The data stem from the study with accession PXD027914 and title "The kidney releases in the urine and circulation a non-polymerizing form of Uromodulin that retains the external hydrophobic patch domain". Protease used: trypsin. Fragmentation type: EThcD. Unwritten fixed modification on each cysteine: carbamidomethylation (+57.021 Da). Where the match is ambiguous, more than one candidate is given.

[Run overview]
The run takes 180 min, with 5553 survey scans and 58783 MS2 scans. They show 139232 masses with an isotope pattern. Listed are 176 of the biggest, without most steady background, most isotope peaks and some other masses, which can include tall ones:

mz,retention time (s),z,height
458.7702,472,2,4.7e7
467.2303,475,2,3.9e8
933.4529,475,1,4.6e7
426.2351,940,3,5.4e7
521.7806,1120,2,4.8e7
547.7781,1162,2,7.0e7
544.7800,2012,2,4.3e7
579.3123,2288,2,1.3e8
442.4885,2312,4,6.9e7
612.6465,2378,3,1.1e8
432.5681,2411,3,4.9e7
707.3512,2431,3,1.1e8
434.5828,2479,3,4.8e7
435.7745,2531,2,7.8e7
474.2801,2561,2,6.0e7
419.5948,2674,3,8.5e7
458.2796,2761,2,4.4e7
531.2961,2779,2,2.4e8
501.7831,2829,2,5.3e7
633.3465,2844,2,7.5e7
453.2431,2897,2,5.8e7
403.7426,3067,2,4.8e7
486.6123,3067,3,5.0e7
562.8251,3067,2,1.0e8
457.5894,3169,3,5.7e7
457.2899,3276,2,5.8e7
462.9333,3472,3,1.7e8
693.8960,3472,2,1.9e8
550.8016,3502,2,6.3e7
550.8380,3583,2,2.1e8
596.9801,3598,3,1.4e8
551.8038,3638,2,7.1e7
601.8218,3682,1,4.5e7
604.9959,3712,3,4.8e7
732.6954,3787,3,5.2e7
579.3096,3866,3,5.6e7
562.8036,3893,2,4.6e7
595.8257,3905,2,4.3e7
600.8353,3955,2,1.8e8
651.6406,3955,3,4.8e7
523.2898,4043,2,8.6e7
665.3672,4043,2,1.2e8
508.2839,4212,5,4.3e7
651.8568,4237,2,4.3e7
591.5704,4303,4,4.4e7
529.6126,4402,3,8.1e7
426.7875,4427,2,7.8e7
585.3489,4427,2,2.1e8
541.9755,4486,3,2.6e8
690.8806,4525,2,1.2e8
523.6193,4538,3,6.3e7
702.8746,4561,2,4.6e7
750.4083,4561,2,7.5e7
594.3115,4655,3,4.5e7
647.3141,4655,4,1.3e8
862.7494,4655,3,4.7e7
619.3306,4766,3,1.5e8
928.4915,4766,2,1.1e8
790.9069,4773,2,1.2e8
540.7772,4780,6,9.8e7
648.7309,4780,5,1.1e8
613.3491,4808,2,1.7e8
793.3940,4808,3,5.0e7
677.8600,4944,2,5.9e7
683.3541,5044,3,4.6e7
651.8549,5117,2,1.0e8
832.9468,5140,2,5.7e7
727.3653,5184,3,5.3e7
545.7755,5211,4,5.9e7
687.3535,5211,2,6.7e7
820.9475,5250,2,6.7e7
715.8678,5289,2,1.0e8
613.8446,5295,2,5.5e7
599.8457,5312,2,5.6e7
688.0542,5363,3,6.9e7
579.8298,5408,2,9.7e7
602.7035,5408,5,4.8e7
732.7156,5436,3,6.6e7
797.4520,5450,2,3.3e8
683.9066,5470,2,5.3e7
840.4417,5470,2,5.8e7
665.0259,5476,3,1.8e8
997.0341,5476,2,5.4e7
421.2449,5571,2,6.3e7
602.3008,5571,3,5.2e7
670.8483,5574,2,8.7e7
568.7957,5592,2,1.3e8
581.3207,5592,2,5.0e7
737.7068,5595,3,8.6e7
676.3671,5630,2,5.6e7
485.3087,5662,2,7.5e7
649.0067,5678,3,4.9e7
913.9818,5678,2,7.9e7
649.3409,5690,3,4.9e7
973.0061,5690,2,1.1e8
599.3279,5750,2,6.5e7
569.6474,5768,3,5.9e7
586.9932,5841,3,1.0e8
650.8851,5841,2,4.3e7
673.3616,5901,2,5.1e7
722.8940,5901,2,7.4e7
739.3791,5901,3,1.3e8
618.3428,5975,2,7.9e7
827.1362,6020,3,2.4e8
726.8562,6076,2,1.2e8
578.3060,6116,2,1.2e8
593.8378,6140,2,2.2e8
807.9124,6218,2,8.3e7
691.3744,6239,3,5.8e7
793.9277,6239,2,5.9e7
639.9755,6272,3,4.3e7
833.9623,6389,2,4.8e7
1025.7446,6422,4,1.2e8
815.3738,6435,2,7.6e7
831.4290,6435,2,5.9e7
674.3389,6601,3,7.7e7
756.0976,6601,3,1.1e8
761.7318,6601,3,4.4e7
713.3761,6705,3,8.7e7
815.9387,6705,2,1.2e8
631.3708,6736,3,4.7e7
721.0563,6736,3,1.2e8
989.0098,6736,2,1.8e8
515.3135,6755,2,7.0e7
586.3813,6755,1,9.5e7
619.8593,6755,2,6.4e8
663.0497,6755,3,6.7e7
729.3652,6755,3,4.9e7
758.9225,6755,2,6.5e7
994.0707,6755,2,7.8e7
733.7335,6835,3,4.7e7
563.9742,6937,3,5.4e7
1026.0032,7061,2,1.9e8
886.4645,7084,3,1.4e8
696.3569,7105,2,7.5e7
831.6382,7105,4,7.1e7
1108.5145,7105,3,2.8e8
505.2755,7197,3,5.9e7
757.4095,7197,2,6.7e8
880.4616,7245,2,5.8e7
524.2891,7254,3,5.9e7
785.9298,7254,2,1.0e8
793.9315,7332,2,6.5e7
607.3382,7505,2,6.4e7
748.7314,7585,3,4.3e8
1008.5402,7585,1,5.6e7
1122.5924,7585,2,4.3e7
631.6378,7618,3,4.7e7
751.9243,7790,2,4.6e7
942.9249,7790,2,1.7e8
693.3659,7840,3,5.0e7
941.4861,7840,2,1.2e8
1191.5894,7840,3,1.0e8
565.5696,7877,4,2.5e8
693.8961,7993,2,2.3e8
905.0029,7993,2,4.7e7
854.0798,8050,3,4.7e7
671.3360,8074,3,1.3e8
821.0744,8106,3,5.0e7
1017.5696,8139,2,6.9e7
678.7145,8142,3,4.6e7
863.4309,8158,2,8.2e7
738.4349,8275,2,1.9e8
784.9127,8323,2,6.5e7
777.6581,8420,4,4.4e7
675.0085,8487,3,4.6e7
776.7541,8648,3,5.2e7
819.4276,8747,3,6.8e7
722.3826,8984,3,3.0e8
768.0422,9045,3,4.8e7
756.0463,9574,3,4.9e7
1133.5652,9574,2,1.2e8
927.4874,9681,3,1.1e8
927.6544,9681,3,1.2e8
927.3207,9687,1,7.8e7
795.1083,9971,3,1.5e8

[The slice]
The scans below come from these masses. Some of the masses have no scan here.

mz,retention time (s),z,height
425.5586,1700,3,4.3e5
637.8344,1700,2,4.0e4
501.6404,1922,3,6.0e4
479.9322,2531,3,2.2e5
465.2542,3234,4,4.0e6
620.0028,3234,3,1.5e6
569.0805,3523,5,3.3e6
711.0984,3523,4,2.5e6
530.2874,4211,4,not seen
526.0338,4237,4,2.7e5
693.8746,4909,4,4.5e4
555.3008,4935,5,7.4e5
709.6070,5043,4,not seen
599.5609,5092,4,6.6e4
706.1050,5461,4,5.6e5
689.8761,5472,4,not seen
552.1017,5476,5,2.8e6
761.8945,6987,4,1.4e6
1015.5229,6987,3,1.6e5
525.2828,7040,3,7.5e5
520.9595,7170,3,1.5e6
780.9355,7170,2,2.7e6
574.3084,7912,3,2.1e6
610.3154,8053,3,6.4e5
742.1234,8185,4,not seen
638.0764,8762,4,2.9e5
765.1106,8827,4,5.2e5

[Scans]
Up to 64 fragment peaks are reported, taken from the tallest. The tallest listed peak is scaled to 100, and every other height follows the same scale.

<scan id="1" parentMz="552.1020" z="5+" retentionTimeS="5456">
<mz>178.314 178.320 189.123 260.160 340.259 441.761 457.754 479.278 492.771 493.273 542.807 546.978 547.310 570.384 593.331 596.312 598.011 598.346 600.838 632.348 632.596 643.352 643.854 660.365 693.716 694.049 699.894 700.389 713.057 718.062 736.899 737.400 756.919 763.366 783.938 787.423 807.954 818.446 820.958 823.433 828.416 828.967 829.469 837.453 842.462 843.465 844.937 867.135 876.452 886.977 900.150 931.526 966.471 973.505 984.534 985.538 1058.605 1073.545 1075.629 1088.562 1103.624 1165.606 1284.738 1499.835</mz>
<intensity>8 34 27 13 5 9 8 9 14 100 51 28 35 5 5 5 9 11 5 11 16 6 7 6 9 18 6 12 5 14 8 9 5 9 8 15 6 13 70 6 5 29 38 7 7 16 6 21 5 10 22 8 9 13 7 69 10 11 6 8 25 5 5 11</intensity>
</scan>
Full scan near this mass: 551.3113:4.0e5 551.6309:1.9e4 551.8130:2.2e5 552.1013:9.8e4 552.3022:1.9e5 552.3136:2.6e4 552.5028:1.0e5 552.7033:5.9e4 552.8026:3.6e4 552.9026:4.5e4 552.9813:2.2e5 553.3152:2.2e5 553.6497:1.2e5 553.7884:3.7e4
Peptide candidates:
* VMGFIGGTADKPAPITDKEAEAILRR (99%)
Assignments: 479.278 is y8++, 596.312 is c12++, 598.011 is z16+++, 598.346 is z16+++ 13C, 600.838 is y10++, 643.352 is z11++, 643.854 is z11++ 13C, 693.716 is z19+++, 694.049 is z19+++ 13C, 699.894 is z12++, 718.062 is y20+++, 736.899 is c15++, 737.400 is c15++ 13C, 783.938 is z14++, 787.423 is c16++, 818.446 is z23+++, 837.453 is z24+++, 844.937 is c17++, 867.135 is c25+++, 966.471 is c10, 973.505 is c19++, 1073.545 is c21++, 1165.606 is c23++

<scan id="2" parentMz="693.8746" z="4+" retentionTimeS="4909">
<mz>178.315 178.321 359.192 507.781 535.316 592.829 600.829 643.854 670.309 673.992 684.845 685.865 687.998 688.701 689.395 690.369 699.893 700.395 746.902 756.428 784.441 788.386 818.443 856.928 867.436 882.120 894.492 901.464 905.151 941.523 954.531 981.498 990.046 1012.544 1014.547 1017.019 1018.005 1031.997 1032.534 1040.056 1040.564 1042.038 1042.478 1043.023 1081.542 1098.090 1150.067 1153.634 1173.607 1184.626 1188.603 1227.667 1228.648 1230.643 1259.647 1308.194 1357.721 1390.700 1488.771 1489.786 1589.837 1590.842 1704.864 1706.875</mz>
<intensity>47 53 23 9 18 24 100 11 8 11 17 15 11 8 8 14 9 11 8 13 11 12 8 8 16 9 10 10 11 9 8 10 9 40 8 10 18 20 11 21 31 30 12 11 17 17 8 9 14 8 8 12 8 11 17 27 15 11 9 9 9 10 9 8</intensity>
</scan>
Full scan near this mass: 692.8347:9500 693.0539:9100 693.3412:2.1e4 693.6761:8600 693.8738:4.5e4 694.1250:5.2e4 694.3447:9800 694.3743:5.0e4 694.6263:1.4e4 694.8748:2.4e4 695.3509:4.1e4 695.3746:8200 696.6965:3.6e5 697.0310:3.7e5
Against scan 1, this peptide measures about 16.00 Da heavier. The peaks in common include scan 1's y10++, z12++ and z23+++. Shifted by that mass, divided by the ion's charge: scan 1's c19++ to 981.498, c21++ to 1081.542, c23++ to 1173.607.
Peptide candidates:
* VM[Oxidation]GFIGGTADKPAPITDKEAEAILRR (99%)
Assignments: 535.316 is z9++, 592.829 is z10++, 600.829 is y10++, 699.893 is z12++, 700.395 is z12++ 13C, 756.428 is y13++, 818.443 is z23+++, 867.436 is c9, 941.523 is z8, 981.498 is c19++, 1017.019 is c20++, 1040.056 is z19++, 1040.564 is z19++ 13C, 1081.542 is c21++, 1153.634 is z22++, 1173.607 is c23++, 1308.194 is c25++, 1488.771 is c15, 1489.786 is c15 13C, 1589.837 is c16, 1590.842 is c16 13C, 1704.864 is c17

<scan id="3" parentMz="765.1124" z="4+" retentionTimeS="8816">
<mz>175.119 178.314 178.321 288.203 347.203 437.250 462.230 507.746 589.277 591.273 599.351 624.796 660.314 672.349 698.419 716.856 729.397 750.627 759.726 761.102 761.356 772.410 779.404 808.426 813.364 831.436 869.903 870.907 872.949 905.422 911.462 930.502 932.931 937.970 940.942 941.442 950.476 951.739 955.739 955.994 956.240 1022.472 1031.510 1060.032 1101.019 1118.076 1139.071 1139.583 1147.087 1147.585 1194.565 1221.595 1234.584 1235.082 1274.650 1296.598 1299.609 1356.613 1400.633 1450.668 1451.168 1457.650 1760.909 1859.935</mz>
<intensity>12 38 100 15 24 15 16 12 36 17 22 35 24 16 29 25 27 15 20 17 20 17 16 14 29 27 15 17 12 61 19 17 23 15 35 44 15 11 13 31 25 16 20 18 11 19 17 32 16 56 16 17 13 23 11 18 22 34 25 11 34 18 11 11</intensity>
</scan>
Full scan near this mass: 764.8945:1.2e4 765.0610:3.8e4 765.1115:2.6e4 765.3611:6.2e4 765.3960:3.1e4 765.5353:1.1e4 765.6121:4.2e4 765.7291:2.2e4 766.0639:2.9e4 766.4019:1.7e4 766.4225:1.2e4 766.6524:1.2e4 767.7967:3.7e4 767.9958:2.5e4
Peptide candidates:
* KNSDELAQQYAALCDVFVMDAFGTAHR (90%)
Assignments: 175.119 is y1, 347.203 is c3, 462.230 is c4, 507.746 is b9++, 589.277 is b10++, 591.273 is c5, 624.796 is b11++, 660.314 is b12++, 716.856 is b13++, 813.364 is y14++, 869.903 is y15++, 905.422 is y16++, 932.931 is z17++, 940.942 is y17++, 941.442 is y17++ 13C, 1022.472 is y18++, 1031.510 is c9, 1101.019 is c19++, 1194.565 is c10, 1234.584 is z22++, 1235.082 is z22++ 13C, 1356.613 is z24++, 1450.668 is c26++, 1451.168 is c26++ 13C

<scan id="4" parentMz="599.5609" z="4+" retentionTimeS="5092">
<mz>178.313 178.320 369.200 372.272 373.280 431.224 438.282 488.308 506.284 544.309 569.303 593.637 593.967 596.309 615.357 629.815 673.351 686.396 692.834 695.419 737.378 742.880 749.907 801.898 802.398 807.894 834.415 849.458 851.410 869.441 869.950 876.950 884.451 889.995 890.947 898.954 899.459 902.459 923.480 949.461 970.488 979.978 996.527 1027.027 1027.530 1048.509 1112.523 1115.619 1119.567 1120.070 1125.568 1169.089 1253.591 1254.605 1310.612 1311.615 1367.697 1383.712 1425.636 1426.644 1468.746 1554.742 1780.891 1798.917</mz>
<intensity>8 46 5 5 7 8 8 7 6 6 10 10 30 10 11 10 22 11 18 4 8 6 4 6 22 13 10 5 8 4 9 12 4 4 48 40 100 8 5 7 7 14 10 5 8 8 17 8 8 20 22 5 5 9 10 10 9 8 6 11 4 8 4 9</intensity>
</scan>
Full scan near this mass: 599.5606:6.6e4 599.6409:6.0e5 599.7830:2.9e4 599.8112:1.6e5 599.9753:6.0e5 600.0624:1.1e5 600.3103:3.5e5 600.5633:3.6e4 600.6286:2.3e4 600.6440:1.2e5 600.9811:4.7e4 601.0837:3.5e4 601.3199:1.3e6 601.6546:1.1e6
Peptide candidates:
* LLGHSGISFVSCPTESIHLQGR (99%)
Assignments: 438.282 is c4, 506.284 is b10++, 569.303 is y10++, 629.815 is b12++, 692.834 is y12++, 695.419 is c7, 737.378 is c14++, 801.898 is c15++, 807.894 is z14++, 851.410 is z15++, 923.480 is z8, 970.488 is c18++, 979.978 is z18++, 1027.027 is c19++, 1027.530 is c19++ 13C, 1048.509 is z19++, 1115.619 is c11, 1119.567 is c21++, 1120.070 is c21++ 13C

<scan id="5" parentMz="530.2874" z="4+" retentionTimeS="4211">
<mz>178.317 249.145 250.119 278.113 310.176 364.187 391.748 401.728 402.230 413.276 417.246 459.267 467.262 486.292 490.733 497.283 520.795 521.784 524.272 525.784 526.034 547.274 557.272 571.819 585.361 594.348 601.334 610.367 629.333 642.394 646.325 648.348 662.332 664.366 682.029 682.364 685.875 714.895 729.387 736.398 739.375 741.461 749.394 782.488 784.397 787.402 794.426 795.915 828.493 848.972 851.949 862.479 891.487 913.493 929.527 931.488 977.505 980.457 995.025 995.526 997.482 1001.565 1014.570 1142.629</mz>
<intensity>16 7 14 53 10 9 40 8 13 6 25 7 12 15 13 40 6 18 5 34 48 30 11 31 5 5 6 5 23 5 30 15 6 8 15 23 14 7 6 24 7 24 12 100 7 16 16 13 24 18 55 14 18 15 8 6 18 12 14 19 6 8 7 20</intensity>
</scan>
Peptide candidates:
* QGLTKPVSWQDLTKPEYK (99%)
Assignments: 310.176 is y2, 417.246 is c4, 525.784 is precursor-H2O++++, 526.034 is precursor-NH3++++, 571.819 is c10++, 629.333 is c11++, 642.394 is c6, 646.325 is z10++, 648.348 is z5, 664.366 is y5, 685.875 is c12++, 736.398 is c13++, 739.375 is z12++, 741.461 is c7, 749.394 is z6, 787.402 is y13-NH3++, 795.915 is y13++, 828.493 is c8, 848.972 is c15++, 851.949 is z14++, 862.479 is z7, 913.493 is c16++, 977.505 is z8, 995.025 is c17++, 995.526 is y17++, 1014.570 is c9, 1142.629 is c10

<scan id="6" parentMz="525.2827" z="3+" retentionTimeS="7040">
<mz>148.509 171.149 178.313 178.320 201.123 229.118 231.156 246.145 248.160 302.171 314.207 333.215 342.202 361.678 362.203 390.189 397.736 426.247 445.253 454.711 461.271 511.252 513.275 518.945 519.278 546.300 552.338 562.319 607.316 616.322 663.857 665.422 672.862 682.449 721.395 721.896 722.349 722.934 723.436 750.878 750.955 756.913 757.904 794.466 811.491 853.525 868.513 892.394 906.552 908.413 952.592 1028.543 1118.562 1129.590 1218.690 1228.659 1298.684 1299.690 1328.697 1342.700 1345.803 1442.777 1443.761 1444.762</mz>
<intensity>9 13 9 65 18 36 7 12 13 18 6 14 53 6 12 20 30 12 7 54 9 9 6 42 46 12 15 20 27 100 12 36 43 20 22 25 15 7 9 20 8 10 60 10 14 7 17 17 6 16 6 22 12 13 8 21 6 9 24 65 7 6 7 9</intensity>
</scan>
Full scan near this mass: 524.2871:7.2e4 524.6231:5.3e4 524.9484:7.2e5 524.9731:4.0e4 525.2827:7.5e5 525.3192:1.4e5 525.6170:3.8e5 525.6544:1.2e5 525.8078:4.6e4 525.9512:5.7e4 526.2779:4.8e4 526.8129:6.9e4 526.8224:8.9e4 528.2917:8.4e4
Peptide candidates:
* DLLPLIEGCTVNTK isolated at M+1 (90%)
Assignments: 201.123 is a2, 229.118 is b2, 246.145 is c2, 248.160 is y2, 314.207 is a3, 342.202 is b3, 361.678 is y6++, 362.203 is y3, 390.189 is y7++, 445.253 is z4, 454.711 is y8++, 461.271 is y4, 511.252 is y9++, 518.945 is precursor-H2O+++, 519.278 is precursor-H2O+++ 13C, 546.300 is z5, 552.338 is b5, 562.319 is y5, 607.316 is y11-H2O++, 616.322 is y11++, 663.857 is y12-H2O++, 665.422 is b6, 672.862 is y12++, 682.449 is c6, 721.395 is z13++, 721.896 is z13++ 13C, 722.349 is y6, 794.466 is b7, 811.491 is c7, 868.513 is c8, 892.394 is z8, 908.413 is y8, 1028.543 is c9, 1118.562 is z10, 1129.590 is c10, 1228.659 is c11, 1328.697 is z12, 1342.700 is c12, 1443.761 is c13, 1444.762 is c13 13C

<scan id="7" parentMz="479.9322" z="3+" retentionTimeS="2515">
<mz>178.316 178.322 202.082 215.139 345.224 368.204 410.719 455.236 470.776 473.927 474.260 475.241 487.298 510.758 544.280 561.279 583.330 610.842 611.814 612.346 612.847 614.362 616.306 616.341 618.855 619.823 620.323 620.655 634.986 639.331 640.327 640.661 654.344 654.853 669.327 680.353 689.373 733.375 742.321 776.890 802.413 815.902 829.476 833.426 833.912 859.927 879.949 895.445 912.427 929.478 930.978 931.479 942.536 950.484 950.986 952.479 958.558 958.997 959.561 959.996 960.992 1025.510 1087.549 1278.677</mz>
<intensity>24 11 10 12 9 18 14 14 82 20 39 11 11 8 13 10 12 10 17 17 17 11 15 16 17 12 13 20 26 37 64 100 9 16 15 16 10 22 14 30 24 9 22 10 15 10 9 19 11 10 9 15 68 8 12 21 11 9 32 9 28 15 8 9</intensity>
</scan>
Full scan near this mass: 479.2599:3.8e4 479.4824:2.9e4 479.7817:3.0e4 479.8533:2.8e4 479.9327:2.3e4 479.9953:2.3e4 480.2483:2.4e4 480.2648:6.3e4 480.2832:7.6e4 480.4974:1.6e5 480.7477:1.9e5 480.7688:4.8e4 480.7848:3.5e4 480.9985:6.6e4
Peptide candidates:
* SNSGANHGLGLAIVK (90%)
Assignments: 202.082 is b2, 473.927 is precursor-H2O+++, 474.260 is precursor-NH3+++, 610.842 is z13++, 618.855 is y13++, 654.853 is c14++, 742.321 is c8, 912.427 is c10, 1025.510 is c11

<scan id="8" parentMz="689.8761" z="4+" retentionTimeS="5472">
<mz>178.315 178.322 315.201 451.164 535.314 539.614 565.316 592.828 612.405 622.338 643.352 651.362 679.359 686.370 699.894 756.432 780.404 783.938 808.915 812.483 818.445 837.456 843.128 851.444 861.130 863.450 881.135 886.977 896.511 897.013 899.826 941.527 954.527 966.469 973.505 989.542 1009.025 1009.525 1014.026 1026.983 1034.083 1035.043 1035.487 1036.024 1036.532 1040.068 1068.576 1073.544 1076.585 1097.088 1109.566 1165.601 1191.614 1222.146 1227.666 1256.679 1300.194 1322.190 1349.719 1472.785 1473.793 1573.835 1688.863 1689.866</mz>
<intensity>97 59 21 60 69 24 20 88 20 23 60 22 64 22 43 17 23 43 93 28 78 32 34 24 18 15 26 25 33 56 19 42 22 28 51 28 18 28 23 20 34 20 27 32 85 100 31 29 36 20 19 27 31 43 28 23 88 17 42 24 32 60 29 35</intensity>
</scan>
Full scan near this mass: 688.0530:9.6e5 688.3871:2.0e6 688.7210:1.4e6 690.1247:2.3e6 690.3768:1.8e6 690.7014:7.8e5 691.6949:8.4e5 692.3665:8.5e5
The same neutral mass as scan 1, at another charge and at about the same time. Recurring here: that scan's c19++, c21++, c23++, z11++, z12++, z14++, z23+++ and z24+++.
Peptide candidates:
* VMGFIGGTADKPAPITDKEAEAILRR (99%)
Assignments: 315.201 is z2, 535.314 is z9++, 565.316 is c5, 592.828 is z10++, 612.405 is z5, 622.338 is c6, 643.352 is z11++, 651.362 is y11++, 679.359 is c7, 699.894 is z12++, 756.432 is y13++, 780.404 is c8, 783.938 is z14++, 812.483 is z7, 818.445 is z23+++, 837.456 is z24+++, 851.444 is c9, 881.135 is z25+++, 896.511 is z16++, 897.013 is z16++ 13C, 941.527 is z8, 966.469 is c10, 973.505 is c19++, 989.542 is z18++, 1009.025 is c20++, 1009.525 is c20++ 13C, 1040.068 is z19++, 1068.576 is z20++, 1073.544 is c21++, 1076.585 is y20++, 1097.088 is z21++, 1165.601 is c23++, 1191.614 is c12, 1222.146 is c24++, 1300.194 is c25++, 1472.785 is c15, 1473.793 is c15 13C, 1573.835 is c16, 1688.863 is c17, 1689.866 is c17 13C

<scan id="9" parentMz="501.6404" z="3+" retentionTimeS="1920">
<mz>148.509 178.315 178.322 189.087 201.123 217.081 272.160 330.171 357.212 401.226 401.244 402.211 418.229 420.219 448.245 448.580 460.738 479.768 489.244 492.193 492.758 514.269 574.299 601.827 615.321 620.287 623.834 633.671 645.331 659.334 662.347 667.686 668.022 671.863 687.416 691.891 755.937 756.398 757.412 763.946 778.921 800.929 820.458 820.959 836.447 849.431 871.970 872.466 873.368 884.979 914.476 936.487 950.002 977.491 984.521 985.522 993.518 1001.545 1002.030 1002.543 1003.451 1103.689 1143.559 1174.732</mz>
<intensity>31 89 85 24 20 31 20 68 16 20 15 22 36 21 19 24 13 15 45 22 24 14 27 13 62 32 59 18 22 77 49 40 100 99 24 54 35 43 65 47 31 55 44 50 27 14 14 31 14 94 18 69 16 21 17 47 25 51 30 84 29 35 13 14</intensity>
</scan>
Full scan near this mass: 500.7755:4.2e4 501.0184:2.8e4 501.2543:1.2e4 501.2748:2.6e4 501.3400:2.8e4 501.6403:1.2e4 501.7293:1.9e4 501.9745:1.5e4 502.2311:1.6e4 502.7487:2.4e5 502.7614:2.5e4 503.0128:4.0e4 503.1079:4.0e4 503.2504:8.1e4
Peptide candidates: no peptide assigned

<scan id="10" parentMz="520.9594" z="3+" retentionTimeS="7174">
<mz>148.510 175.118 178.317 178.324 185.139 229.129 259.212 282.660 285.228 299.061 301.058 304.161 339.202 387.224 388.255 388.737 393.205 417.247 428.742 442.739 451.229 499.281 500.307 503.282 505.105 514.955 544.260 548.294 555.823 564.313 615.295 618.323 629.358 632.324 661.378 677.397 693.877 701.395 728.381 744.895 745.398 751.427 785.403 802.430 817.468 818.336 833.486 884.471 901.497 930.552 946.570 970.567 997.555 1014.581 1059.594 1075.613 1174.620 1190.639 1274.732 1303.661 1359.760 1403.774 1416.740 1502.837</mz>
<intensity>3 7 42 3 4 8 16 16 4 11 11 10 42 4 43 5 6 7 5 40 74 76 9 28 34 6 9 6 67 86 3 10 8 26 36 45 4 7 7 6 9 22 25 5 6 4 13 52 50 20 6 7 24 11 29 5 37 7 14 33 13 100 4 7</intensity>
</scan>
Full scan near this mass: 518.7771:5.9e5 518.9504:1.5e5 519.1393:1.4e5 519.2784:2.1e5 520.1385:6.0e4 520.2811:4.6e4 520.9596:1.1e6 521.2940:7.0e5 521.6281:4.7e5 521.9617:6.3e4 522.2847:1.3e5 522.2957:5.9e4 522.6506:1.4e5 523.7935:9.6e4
Peptide candidates:
* KLEDELGVLIFER (99%)
Assignments: 175.118 is y1, 259.212 is c2, 282.660 is y4++, 304.161 is y2, 339.202 is y5++, 388.255 is c3, 388.737 is y6++, 393.205 is b7++, 417.247 is y7++, 442.739 is b8++, 451.229 is y3, 499.281 is b9++, 503.282 is c4, 514.955 is precursor-H2O+++, 548.294 is z4, 555.823 is b10++, 564.313 is y4, 615.295 is b5, 629.358 is b11++, 632.324 is c5, 661.378 is z5, 677.397 is y5, 693.877 is b12++, 728.381 is b6, 785.403 is b7, 802.430 is c7, 817.468 is z7, 833.486 is y7, 884.471 is b8, 901.497 is c8, 930.552 is z8, 946.570 is y8, 997.555 is b9, 1014.581 is c9, 1059.594 is z9, 1075.613 is y9, 1174.620 is z10, 1190.639 is y10, 1274.732 is c11, 1303.661 is z11, 1403.774 is c12, 1416.740 is z12

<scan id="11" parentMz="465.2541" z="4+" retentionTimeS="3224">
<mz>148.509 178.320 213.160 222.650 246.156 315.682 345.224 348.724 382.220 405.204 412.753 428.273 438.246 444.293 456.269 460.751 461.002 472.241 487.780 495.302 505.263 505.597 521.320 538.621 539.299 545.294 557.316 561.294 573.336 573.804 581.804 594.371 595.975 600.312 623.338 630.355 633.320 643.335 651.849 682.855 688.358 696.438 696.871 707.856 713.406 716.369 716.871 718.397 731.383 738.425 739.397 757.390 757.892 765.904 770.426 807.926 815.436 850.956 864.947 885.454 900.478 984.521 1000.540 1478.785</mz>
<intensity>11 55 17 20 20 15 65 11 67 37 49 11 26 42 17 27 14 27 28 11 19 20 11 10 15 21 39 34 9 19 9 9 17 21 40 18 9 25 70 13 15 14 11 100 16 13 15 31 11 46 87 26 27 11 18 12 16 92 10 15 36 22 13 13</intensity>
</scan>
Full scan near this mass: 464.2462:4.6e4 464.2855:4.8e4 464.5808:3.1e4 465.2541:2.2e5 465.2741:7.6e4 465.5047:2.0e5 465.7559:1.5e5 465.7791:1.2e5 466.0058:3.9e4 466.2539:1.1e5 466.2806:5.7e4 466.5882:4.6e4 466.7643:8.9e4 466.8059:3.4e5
Peptide candidates:
* LGGHLVSGHVDGVGEVVAR (99%)
Assignments: 213.160 is int. LV, 222.650 is y4++, 246.156 is y2, 315.682 is y6++, 345.224 is y3, 382.220 is c4, 428.273 is z4, 438.246 is c9++, 444.293 is y4, 460.751 is precursor-H2O++++, 461.002 is precursor-H2O++++ 13C, 472.241 is b15+++, 487.780 is c10++, 495.302 is c5, 505.263 is b16+++, 505.597 is b16+++ 13C, 545.294 is c11++, 557.316 is z5, 561.294 is z11++, 573.336 is y5, 573.804 is c12++, 594.371 is c6, 623.338 is c13++, 630.355 is y6, 633.320 is z13++, 643.335 is b14++, 651.849 is c14++, 682.855 is z14++, 707.856 is b15++, 713.406 is z7, 716.369 is c15++, 716.871 is c15++ 13C, 738.425 is c8, 739.397 is z15++, 757.390 is b16++, 757.892 is b16++ 13C, 765.904 is c16++, 770.426 is z8, 807.926 is z16++, 815.436 is c17++, 850.956 is c18++, 864.947 is z18++, 885.454 is z9, 984.521 is z10, 1000.540 is y10, 1478.785 is z15+H

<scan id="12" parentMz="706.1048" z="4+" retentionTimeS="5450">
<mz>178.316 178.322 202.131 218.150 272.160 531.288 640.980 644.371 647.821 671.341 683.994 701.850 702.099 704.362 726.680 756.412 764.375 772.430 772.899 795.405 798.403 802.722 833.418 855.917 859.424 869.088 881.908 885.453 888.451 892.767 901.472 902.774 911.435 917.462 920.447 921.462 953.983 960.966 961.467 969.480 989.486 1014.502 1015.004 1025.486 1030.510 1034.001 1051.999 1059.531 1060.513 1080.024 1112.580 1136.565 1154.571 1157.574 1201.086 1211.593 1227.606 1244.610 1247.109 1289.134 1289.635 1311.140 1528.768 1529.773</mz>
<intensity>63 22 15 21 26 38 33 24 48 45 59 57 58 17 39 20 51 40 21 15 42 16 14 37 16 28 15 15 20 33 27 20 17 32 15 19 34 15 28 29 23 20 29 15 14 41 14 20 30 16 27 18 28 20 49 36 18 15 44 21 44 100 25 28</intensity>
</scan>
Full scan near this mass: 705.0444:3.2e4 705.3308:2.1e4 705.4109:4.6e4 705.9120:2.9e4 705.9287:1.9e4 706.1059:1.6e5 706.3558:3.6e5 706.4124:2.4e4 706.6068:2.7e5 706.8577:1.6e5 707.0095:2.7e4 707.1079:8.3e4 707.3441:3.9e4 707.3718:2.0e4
Peptide candidates:
* VFASEIMHGAPH[Oxidation]LTADQVEQLNAQAK (98%)
Assignments: 202.131 is z2, 218.150 is y2, 531.288 is y5, 640.980 is b18+++, 644.371 is y6, 683.994 is b19+++, 701.850 is precursor-NH3++++, 702.099 is precursor-NH3++++ 13C, 726.680 is b20+++, 756.412 is z7, 764.375 is b21+++, 772.430 is y7, 795.405 is c7, 798.403 is c15++, 833.418 is z15++, 855.917 is c16++, 885.453 is z8, 901.472 is y8, 902.774 is z25+++, 911.435 is b17++, 917.462 is z17++, 953.983 is y18++, 960.966 is b18++, 961.467 is b18++ 13C, 969.480 is c18++, 989.486 is c9, 1014.502 is z19++, 1015.004 is z19++ 13C, 1025.486 is b19++, 1034.001 is c19++, 1080.024 is z20++, 1112.580 is z10, 1136.565 is z21++, 1154.571 is c21++, 1157.574 is c11, 1201.086 is z22++, 1211.593 is c22++, 1227.606 is z11, 1244.610 is z23++, 1247.109 is c23++, 1311.140 is c24++

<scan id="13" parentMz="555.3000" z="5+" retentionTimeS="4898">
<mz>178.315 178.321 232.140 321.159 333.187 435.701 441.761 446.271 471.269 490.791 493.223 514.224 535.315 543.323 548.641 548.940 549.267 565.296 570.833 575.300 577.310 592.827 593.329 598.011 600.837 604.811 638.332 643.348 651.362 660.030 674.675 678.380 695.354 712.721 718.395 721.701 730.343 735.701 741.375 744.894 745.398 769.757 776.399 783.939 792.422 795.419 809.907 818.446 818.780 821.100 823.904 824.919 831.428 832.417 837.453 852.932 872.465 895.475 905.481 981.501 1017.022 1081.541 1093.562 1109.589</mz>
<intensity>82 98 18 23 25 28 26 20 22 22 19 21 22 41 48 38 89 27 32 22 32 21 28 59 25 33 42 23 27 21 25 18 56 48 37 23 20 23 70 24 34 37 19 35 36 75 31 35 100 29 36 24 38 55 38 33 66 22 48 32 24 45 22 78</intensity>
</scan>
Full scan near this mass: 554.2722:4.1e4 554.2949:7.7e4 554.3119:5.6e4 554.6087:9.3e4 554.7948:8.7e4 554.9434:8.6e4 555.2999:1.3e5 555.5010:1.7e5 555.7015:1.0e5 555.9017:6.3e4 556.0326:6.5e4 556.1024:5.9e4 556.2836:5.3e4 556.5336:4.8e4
Same neutral mass as scan 2, at another charge and at about the same time. Recurring here: that scan's c19++, c20++, c21++, y10++, z9++, z10++ and z23+++.
Peptide candidates:
* VM[Oxidation]GFIGGTADKPAPITDKEAEAILRR (99%)
Assignments: 321.159 is c3, 471.269 is z8++, 535.315 is z9++, 543.323 is y9++, 592.827 is z10++, 593.329 is z10++ 13C, 598.011 is z16+++, 600.837 is y10++, 638.332 is c6, 643.348 is z11++, 651.362 is y11++, 660.030 is z18+++, 695.354 is c7, 712.721 is z20+++, 744.894 is c15++, 745.398 is c15++ 13C, 783.939 is z14++, 795.419 is c16++, 818.446 is z23+++, 818.780 is z23+++ 13C, 837.453 is z24+++, 852.932 is c17++, 872.465 is c25+++, 981.501 is c19++, 1017.022 is c20++, 1081.541 is c21++

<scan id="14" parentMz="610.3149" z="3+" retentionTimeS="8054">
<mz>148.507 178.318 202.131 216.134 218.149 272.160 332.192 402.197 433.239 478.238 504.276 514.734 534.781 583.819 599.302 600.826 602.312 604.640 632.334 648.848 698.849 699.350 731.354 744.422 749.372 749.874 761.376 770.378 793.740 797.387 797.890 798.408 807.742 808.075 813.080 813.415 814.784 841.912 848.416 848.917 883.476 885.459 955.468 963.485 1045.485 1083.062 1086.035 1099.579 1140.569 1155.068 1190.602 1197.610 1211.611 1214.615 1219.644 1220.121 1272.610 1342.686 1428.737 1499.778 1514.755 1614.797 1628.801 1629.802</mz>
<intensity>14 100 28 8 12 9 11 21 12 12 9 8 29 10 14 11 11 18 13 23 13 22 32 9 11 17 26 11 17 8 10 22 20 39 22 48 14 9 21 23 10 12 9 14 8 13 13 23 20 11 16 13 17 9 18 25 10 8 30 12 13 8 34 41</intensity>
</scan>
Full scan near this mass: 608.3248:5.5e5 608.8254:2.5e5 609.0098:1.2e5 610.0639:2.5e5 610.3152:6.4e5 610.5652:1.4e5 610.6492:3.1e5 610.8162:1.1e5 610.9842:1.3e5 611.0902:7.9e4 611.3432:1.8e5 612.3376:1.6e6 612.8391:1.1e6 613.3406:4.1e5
Peptide candidates:
* TPDASIEQLLEQATNAK (99%)
Assignments: 202.131 is z2, 216.134 is c2, 218.149 is y2, 272.160 is int. ASI, 332.192 is y3, 402.197 is c4, 433.239 is y4, 504.276 is y5, 602.312 is c6, 604.640 is precursor-NH3+++, 632.334 is y6, 731.354 is c7, 761.376 is y7, 955.468 is b9, 1099.579 is z10, 1214.615 is c11, 1342.686 is c12, 1428.737 is z13, 1499.778 is z14, 1514.755 is c14, 1614.797 is z15, 1628.801 is c15, 1629.802 is c15 13C

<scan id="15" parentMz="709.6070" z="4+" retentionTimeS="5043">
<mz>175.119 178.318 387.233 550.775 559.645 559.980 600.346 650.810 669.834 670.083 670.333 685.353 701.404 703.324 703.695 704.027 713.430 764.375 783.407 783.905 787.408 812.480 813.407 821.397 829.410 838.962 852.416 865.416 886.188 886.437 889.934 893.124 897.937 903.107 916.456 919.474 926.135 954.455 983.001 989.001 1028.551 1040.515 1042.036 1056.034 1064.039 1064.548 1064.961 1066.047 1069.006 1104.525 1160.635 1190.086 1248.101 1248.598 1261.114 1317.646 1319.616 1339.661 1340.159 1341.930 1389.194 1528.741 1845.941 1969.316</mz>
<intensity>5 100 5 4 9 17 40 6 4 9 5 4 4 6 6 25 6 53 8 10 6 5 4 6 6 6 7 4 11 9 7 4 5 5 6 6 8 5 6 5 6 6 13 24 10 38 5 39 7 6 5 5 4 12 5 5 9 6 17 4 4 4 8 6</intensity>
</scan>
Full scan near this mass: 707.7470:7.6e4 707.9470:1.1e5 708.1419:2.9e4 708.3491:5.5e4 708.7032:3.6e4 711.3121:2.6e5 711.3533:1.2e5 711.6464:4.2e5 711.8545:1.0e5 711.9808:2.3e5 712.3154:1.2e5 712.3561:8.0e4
Peptide candidates:
* IWLRDIDEHTPATDRQDEIGDLAR (40%)
* IWLRDIDEHTPATDRQDEIGDIAR (40%)
* none of these (20%)
The sequence fits with Ile and with Leu.
Assignments (best match): 175.119 is y1, 701.404 is c5, 783.407 is c13++, 783.905 is c13++ 13C, 821.397 is z15++, 829.410 is y15++, 889.934 is z16++, 897.937 is y16++, 954.455 is z17++, 983.001 is c16++, 1040.515 is c17++, 1190.086 is c20++, 1339.661 is c23++, 1340.159 is c23++ 13C

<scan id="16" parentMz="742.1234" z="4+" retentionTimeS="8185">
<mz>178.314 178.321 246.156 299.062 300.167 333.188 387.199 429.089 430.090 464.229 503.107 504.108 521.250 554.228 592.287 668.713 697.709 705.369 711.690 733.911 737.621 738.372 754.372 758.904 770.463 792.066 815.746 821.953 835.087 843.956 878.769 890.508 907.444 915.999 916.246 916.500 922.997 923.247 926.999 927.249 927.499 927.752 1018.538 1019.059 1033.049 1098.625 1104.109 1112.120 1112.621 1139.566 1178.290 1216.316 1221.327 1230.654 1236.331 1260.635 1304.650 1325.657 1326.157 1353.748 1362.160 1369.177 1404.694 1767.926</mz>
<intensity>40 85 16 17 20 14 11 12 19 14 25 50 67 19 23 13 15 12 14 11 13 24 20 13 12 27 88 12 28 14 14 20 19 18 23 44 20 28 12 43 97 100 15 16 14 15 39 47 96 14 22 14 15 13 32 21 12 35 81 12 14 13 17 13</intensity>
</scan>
Peptide candidates:
* VQNHVLAHLDQPFTIESMAELAGMSAR (90%)
Assignments: 246.156 is y2, 333.188 is y3, 464.229 is y4, 521.250 is y5, 592.287 is y6, 705.369 is y7, 737.621 is precursor-H2O++++, 754.372 is b20+++, 758.904 is c13++, 792.066 is b21+++, 815.746 is b22+++, 907.444 is b25+++, 1139.566 is c20++, 1304.650 is z24++, 1325.657 is c24++, 1326.157 is c24++ 13C, 1369.177 is c25++, 1404.694 is c26++

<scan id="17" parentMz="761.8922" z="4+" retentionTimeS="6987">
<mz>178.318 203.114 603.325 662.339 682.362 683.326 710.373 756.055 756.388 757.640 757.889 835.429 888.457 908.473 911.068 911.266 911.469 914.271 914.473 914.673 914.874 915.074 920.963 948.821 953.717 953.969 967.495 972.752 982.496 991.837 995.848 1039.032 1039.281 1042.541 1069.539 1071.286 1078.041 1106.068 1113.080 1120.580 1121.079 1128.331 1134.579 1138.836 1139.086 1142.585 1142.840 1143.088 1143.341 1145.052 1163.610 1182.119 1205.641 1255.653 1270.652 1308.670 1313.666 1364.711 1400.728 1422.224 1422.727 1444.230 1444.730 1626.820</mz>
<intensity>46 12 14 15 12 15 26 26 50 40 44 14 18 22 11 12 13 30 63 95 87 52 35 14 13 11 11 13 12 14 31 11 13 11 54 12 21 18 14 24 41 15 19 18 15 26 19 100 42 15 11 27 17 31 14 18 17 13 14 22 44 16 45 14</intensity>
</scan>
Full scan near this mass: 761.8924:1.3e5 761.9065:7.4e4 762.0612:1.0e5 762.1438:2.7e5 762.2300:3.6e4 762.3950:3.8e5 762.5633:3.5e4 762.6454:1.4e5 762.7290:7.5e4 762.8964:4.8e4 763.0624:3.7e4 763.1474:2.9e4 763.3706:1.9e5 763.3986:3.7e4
Peptide candidates:
* QGDIYQIQLGHEVQVDTPVKPFDVYR (90%)
Assignments: 203.114 is c2, 603.325 is z10++, 683.326 is z5, 710.373 is z12++, 757.640 is precursor-NH3++++, 757.889 is precursor-NH3++++ 13C, 835.429 is c7, 888.457 is z15++, 908.473 is z7, 920.963 is c16++, 953.969 is b17-H2O++, 967.495 is z25+++, 1069.539 is c19++, 1106.068 is z19++, 1182.119 is c21++, 1205.641 is z10, 1255.653 is c22++, 1270.652 is c11, 1364.711 is z23++, 1422.224 is z24++, 1422.727 is z24++ 13C, 1444.230 is c25++, 1444.730 is c25++ 13C, 1626.820 is c14

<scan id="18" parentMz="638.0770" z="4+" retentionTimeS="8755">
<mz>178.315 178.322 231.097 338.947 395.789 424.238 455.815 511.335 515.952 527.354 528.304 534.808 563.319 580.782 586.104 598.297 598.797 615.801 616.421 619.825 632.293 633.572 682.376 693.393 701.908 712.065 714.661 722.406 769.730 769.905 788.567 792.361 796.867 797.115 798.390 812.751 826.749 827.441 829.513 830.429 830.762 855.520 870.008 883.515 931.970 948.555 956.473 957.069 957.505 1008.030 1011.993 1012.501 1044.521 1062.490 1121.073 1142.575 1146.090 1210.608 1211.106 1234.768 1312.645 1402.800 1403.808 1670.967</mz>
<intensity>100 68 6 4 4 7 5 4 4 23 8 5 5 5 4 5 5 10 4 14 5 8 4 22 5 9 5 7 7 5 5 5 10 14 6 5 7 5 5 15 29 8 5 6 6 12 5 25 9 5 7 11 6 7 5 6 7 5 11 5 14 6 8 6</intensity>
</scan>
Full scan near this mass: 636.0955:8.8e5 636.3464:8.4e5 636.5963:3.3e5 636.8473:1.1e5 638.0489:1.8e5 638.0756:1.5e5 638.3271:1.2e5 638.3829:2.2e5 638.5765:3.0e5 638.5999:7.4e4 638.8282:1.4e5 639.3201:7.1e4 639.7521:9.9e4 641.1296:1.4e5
Peptide candidates:
* DQQFTYLGLQTLYDRYFIHK (90%)
Assignments: 424.238 is z6++, 528.304 is z4, 619.825 is z9++, 633.572 is precursor-H2O++++, 827.441 is y13++, 957.505 is z15++, 1008.030 is z16++, 1011.993 is c16++, 1012.501 is c16++ 13C, 1210.608 is c19++, 1211.106 is c19++ 13C, 1312.645 is c11

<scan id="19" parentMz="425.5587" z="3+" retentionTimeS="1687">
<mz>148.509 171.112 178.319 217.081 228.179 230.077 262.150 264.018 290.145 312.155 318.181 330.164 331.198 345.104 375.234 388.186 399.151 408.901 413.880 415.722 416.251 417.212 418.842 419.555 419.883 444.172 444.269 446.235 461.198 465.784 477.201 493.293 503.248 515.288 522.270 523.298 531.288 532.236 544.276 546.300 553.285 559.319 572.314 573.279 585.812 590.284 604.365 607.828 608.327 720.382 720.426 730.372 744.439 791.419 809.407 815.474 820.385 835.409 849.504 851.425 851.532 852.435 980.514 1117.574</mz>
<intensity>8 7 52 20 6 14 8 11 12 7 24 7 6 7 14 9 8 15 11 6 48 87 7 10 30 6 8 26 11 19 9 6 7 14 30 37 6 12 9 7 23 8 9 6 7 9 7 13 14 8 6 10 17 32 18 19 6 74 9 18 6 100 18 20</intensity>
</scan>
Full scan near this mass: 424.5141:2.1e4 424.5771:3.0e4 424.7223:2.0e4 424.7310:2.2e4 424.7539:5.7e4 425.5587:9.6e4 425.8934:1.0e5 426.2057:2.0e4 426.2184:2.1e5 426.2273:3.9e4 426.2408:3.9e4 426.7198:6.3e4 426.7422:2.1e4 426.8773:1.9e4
Peptide candidates:
* DNDVAVVLHHR (99%)
Assignments: 230.077 is b2, 331.198 is y5++, 345.104 is b3, 416.251 is y7++, 419.555 is precursor-H2O+++, 419.883 is precursor-NH3+++, 444.172 is b4, 461.198 is c4, 465.784 is y8++, 515.288 is z9++, 523.298 is y9++, 532.236 is c5, 546.300 is z4, 572.314 is z10++, 730.372 is c7, 744.439 is z6, 809.407 is b8-NH3, 815.474 is z7, 980.514 is c9, 1117.574 is c10

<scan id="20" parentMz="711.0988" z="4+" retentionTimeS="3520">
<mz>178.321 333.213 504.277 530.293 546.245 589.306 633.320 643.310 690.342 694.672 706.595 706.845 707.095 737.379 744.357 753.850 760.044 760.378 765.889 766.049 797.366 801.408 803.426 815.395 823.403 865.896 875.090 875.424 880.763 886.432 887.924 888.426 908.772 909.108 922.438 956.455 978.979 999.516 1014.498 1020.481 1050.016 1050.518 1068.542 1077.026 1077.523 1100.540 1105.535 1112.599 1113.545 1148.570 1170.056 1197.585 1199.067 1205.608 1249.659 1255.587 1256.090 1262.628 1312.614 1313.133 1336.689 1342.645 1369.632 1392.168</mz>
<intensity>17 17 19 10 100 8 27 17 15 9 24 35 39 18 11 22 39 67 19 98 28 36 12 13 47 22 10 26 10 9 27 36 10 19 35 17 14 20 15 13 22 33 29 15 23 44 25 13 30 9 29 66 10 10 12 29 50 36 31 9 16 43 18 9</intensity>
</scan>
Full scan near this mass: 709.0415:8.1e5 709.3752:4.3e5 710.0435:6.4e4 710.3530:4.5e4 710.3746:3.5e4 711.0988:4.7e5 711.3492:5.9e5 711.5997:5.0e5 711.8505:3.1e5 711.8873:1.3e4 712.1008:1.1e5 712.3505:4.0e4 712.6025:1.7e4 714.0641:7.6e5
Peptide candidates:
* TTLNGEGLQHEDGHSHILAATIPNCR (50%)
* TTLNGEGLQHEDGHSHLLAATIPNCR (50%)
The sequence fits with Ile and with Leu.
Assignments (best match): 333.213 is c3, 504.277 is c5, 546.245 is y4, 633.320 is c6, 643.310 is z5, 690.342 is c7, 694.672 is b20+++, 706.595 is precursor-H2O++++, 706.845 is precursor-NH3++++, 707.095 is precursor-NH3++++ 13C, 737.379 is z13++, 744.357 is z6, 753.850 is c14++, 760.378 is y6, 765.889 is z14++, 766.049 is b22+++, 797.366 is c15++, 803.426 is c8, 815.395 is z7, 823.403 is z15++, 865.896 is c16++, 875.090 is z24+++, 875.424 is z24+++ 13C, 886.432 is z8, 887.924 is z16++, 888.426 is z16++ 13C, 908.772 is z25+++, 909.108 is z25+++ 13C, 922.438 is c17++, 956.455 is z17++, 978.979 is c18++, 999.516 is z9, 1014.498 is c19++, 1020.481 is z18++, 1050.016 is c20++, 1050.518 is c20++ 13C, 1068.542 is c10, 1077.026 is z19++, 1077.523 is z19++ 13C, 1100.540 is c21++, 1105.535 is z20++, 1112.599 is z10, 1113.545 is y20++, 1148.570 is b22++, 1170.056 is z21++, 1197.585 is c11, 1205.608 is c23++, 1249.659 is z11, 1255.587 is z23++, 1256.090 is z23++ 13C, 1262.628 is c24++, 1312.614 is c12, 1336.689 is z12, 1342.645 is c25++, 1369.632 is c13

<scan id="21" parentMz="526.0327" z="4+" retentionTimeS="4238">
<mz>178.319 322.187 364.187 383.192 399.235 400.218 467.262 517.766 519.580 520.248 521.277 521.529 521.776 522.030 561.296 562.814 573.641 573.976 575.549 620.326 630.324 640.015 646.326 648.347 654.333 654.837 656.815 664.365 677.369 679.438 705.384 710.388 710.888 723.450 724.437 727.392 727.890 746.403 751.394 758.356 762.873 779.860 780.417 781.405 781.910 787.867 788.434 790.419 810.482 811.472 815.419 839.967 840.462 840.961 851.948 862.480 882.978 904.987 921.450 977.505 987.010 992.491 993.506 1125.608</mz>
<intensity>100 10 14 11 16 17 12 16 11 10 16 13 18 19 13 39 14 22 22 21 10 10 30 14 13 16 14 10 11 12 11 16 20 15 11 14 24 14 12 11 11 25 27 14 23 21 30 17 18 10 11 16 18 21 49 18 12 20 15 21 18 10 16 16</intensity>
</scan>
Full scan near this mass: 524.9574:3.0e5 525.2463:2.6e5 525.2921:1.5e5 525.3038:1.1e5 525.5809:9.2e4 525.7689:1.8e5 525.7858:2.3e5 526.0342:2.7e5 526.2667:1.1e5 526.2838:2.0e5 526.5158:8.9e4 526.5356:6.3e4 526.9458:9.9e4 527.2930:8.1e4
Relative to scan 5, the neutral mass is about 17.02 Da lighter. Recurring here: scan 5's y5, z5, z7, z8, z10++ and z14++. Moved by the same mass, divided by the ion's charge: scan 5's c4 to 400.218, c7 to 724.437, c8 to 811.472, c10 to 1125.608, c12++ to 677.369.
Peptide candidates:
* [Gln->pyro-Glu]-QGLTKPVSWQDLTKPEYK (99%)
Assignments: 383.192 is b4, 400.218 is c4, 520.248 is z4, 521.529 is precursor-H2O++++, 521.776 is precursor-NH3++++, 522.030 is precursor-NH3++++ 13C, 561.296 is y9++, 573.641 is y14+++, 573.976 is y14+++ 13C, 646.326 is z10++, 648.347 is z5, 654.333 is y10++, 654.837 is y10++ 13C, 664.365 is y5, 677.369 is c12++, 724.437 is c7, 727.890 is c13++, 811.472 is c8, 840.462 is c15++, 840.961 is c15++ 13C, 851.948 is z14++, 862.480 is z7, 904.987 is c16++, 977.505 is z8, 987.010 is y17-NH3++, 1125.608 is c10

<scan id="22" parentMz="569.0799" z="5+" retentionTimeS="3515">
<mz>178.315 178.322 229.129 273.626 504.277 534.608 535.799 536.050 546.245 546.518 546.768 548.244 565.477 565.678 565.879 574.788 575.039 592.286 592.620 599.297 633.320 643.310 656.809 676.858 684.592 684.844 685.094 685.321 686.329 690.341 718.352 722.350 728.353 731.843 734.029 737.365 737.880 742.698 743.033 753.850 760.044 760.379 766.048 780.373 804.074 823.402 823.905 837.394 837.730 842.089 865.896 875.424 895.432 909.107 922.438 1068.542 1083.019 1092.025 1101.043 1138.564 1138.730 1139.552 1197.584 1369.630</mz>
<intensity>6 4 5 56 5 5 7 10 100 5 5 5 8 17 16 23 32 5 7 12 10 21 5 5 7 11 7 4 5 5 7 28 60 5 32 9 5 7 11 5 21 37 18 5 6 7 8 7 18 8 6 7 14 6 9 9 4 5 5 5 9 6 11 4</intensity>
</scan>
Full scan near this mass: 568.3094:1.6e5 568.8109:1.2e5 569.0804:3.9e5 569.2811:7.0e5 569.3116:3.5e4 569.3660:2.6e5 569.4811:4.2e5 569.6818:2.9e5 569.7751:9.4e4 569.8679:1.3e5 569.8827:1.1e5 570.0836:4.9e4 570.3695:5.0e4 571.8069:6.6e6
Peptide candidates:
* TTLNGEGLQHEDGHSHILAATIPNCR (50%)
* TTLNGEGLQHEDGHSHLLAATIPNCR (50%)
The sequence fits with Ile and with Leu.
Assignments (best match): 273.626 is y4++, 504.277 is c5, 546.245 is y4, 565.477 is precursor-H2O^5, 565.678 is precursor-NH3^5, 565.879 is precursor-NH3^5 13C, 592.286 is z16+++, 592.620 is z16+++ 13C, 599.297 is c11++, 633.320 is c6, 643.310 is z5, 656.809 is c12++, 676.858 is y12++, 685.321 is c13++, 690.341 is c7, 718.352 is z19+++, 728.353 is b21+++, 734.029 is c21+++, 742.698 is y20+++, 743.033 is y20+++ 13C, 753.850 is c14++, 760.379 is y6, 766.048 is b22+++, 780.373 is z21+++, 804.074 is c23+++, 823.402 is z15++, 823.905 is z15++ 13C, 837.394 is z23+++, 837.730 is z23+++ 13C, 842.089 is c24+++, 865.896 is c16++, 895.432 is c25+++, 922.438 is c17++, 1068.542 is c10, 1083.019 is b21-H2O++, 1092.025 is b21++, 1197.584 is c11, 1369.630 is c13

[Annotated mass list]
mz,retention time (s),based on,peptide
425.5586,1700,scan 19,DNDVAVVLHHR
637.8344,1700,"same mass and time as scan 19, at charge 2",DNDVAVVLHHR
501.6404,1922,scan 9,not assigned
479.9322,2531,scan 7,SNSGANHGLGLAIVK
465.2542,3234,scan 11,LGGHLVSGHVDGVGEVVAR
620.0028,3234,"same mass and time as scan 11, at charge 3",LGGHLVSGHVDGVGEVVAR
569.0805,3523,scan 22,TTLNGEGLQHEDGHSHILAATIPNCR (I or L uncertain)
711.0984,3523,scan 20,TTLNGEGLQHEDGHSHILAATIPNCR (I or L uncertain)
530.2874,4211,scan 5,QGLTKPVSWQDLTKPEYK
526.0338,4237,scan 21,[Gln->pyro-Glu]-QGLTKPVSWQDLTKPEYK
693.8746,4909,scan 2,VM[Oxidation]GFIGGTADKPAPITDKEAEAILRR
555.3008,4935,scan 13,VM[Oxidation]GFIGGTADKPAPITDKEAEAILRR
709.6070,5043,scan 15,IWLRDIDEHTPATDRQDEIGDLAR (I or L uncertain)
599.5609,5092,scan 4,LLGHSGISFVSCPTESIHLQGR
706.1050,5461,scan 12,VFASEIMHGAPH[Oxidation]LTADQVEQLNAQAK
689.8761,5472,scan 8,VMGFIGGTADKPAPITDKEAEAILRR
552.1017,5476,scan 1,VMGFIGGTADKPAPITDKEAEAILRR
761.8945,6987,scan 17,QGDIYQIQLGHEVQVDTPVKPFDVYR
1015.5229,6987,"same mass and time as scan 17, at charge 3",QGDIYQIQLGHEVQVDTPVKPFDVYR
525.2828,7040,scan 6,DLLPLIEGCTVNTK isolated at M+1
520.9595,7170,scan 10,KLEDELGVLIFER
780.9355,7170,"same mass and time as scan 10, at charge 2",KLEDELGVLIFER
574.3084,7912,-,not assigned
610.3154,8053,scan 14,TPDASIEQLLEQATNAK
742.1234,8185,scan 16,VQNHVLAHLDQPFTIESMAELAGMSAR
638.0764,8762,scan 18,DQQFTYLGLQTLYDRYFIHK
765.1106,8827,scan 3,KNSDELAQQYAALCDVFVMDAFGTAHR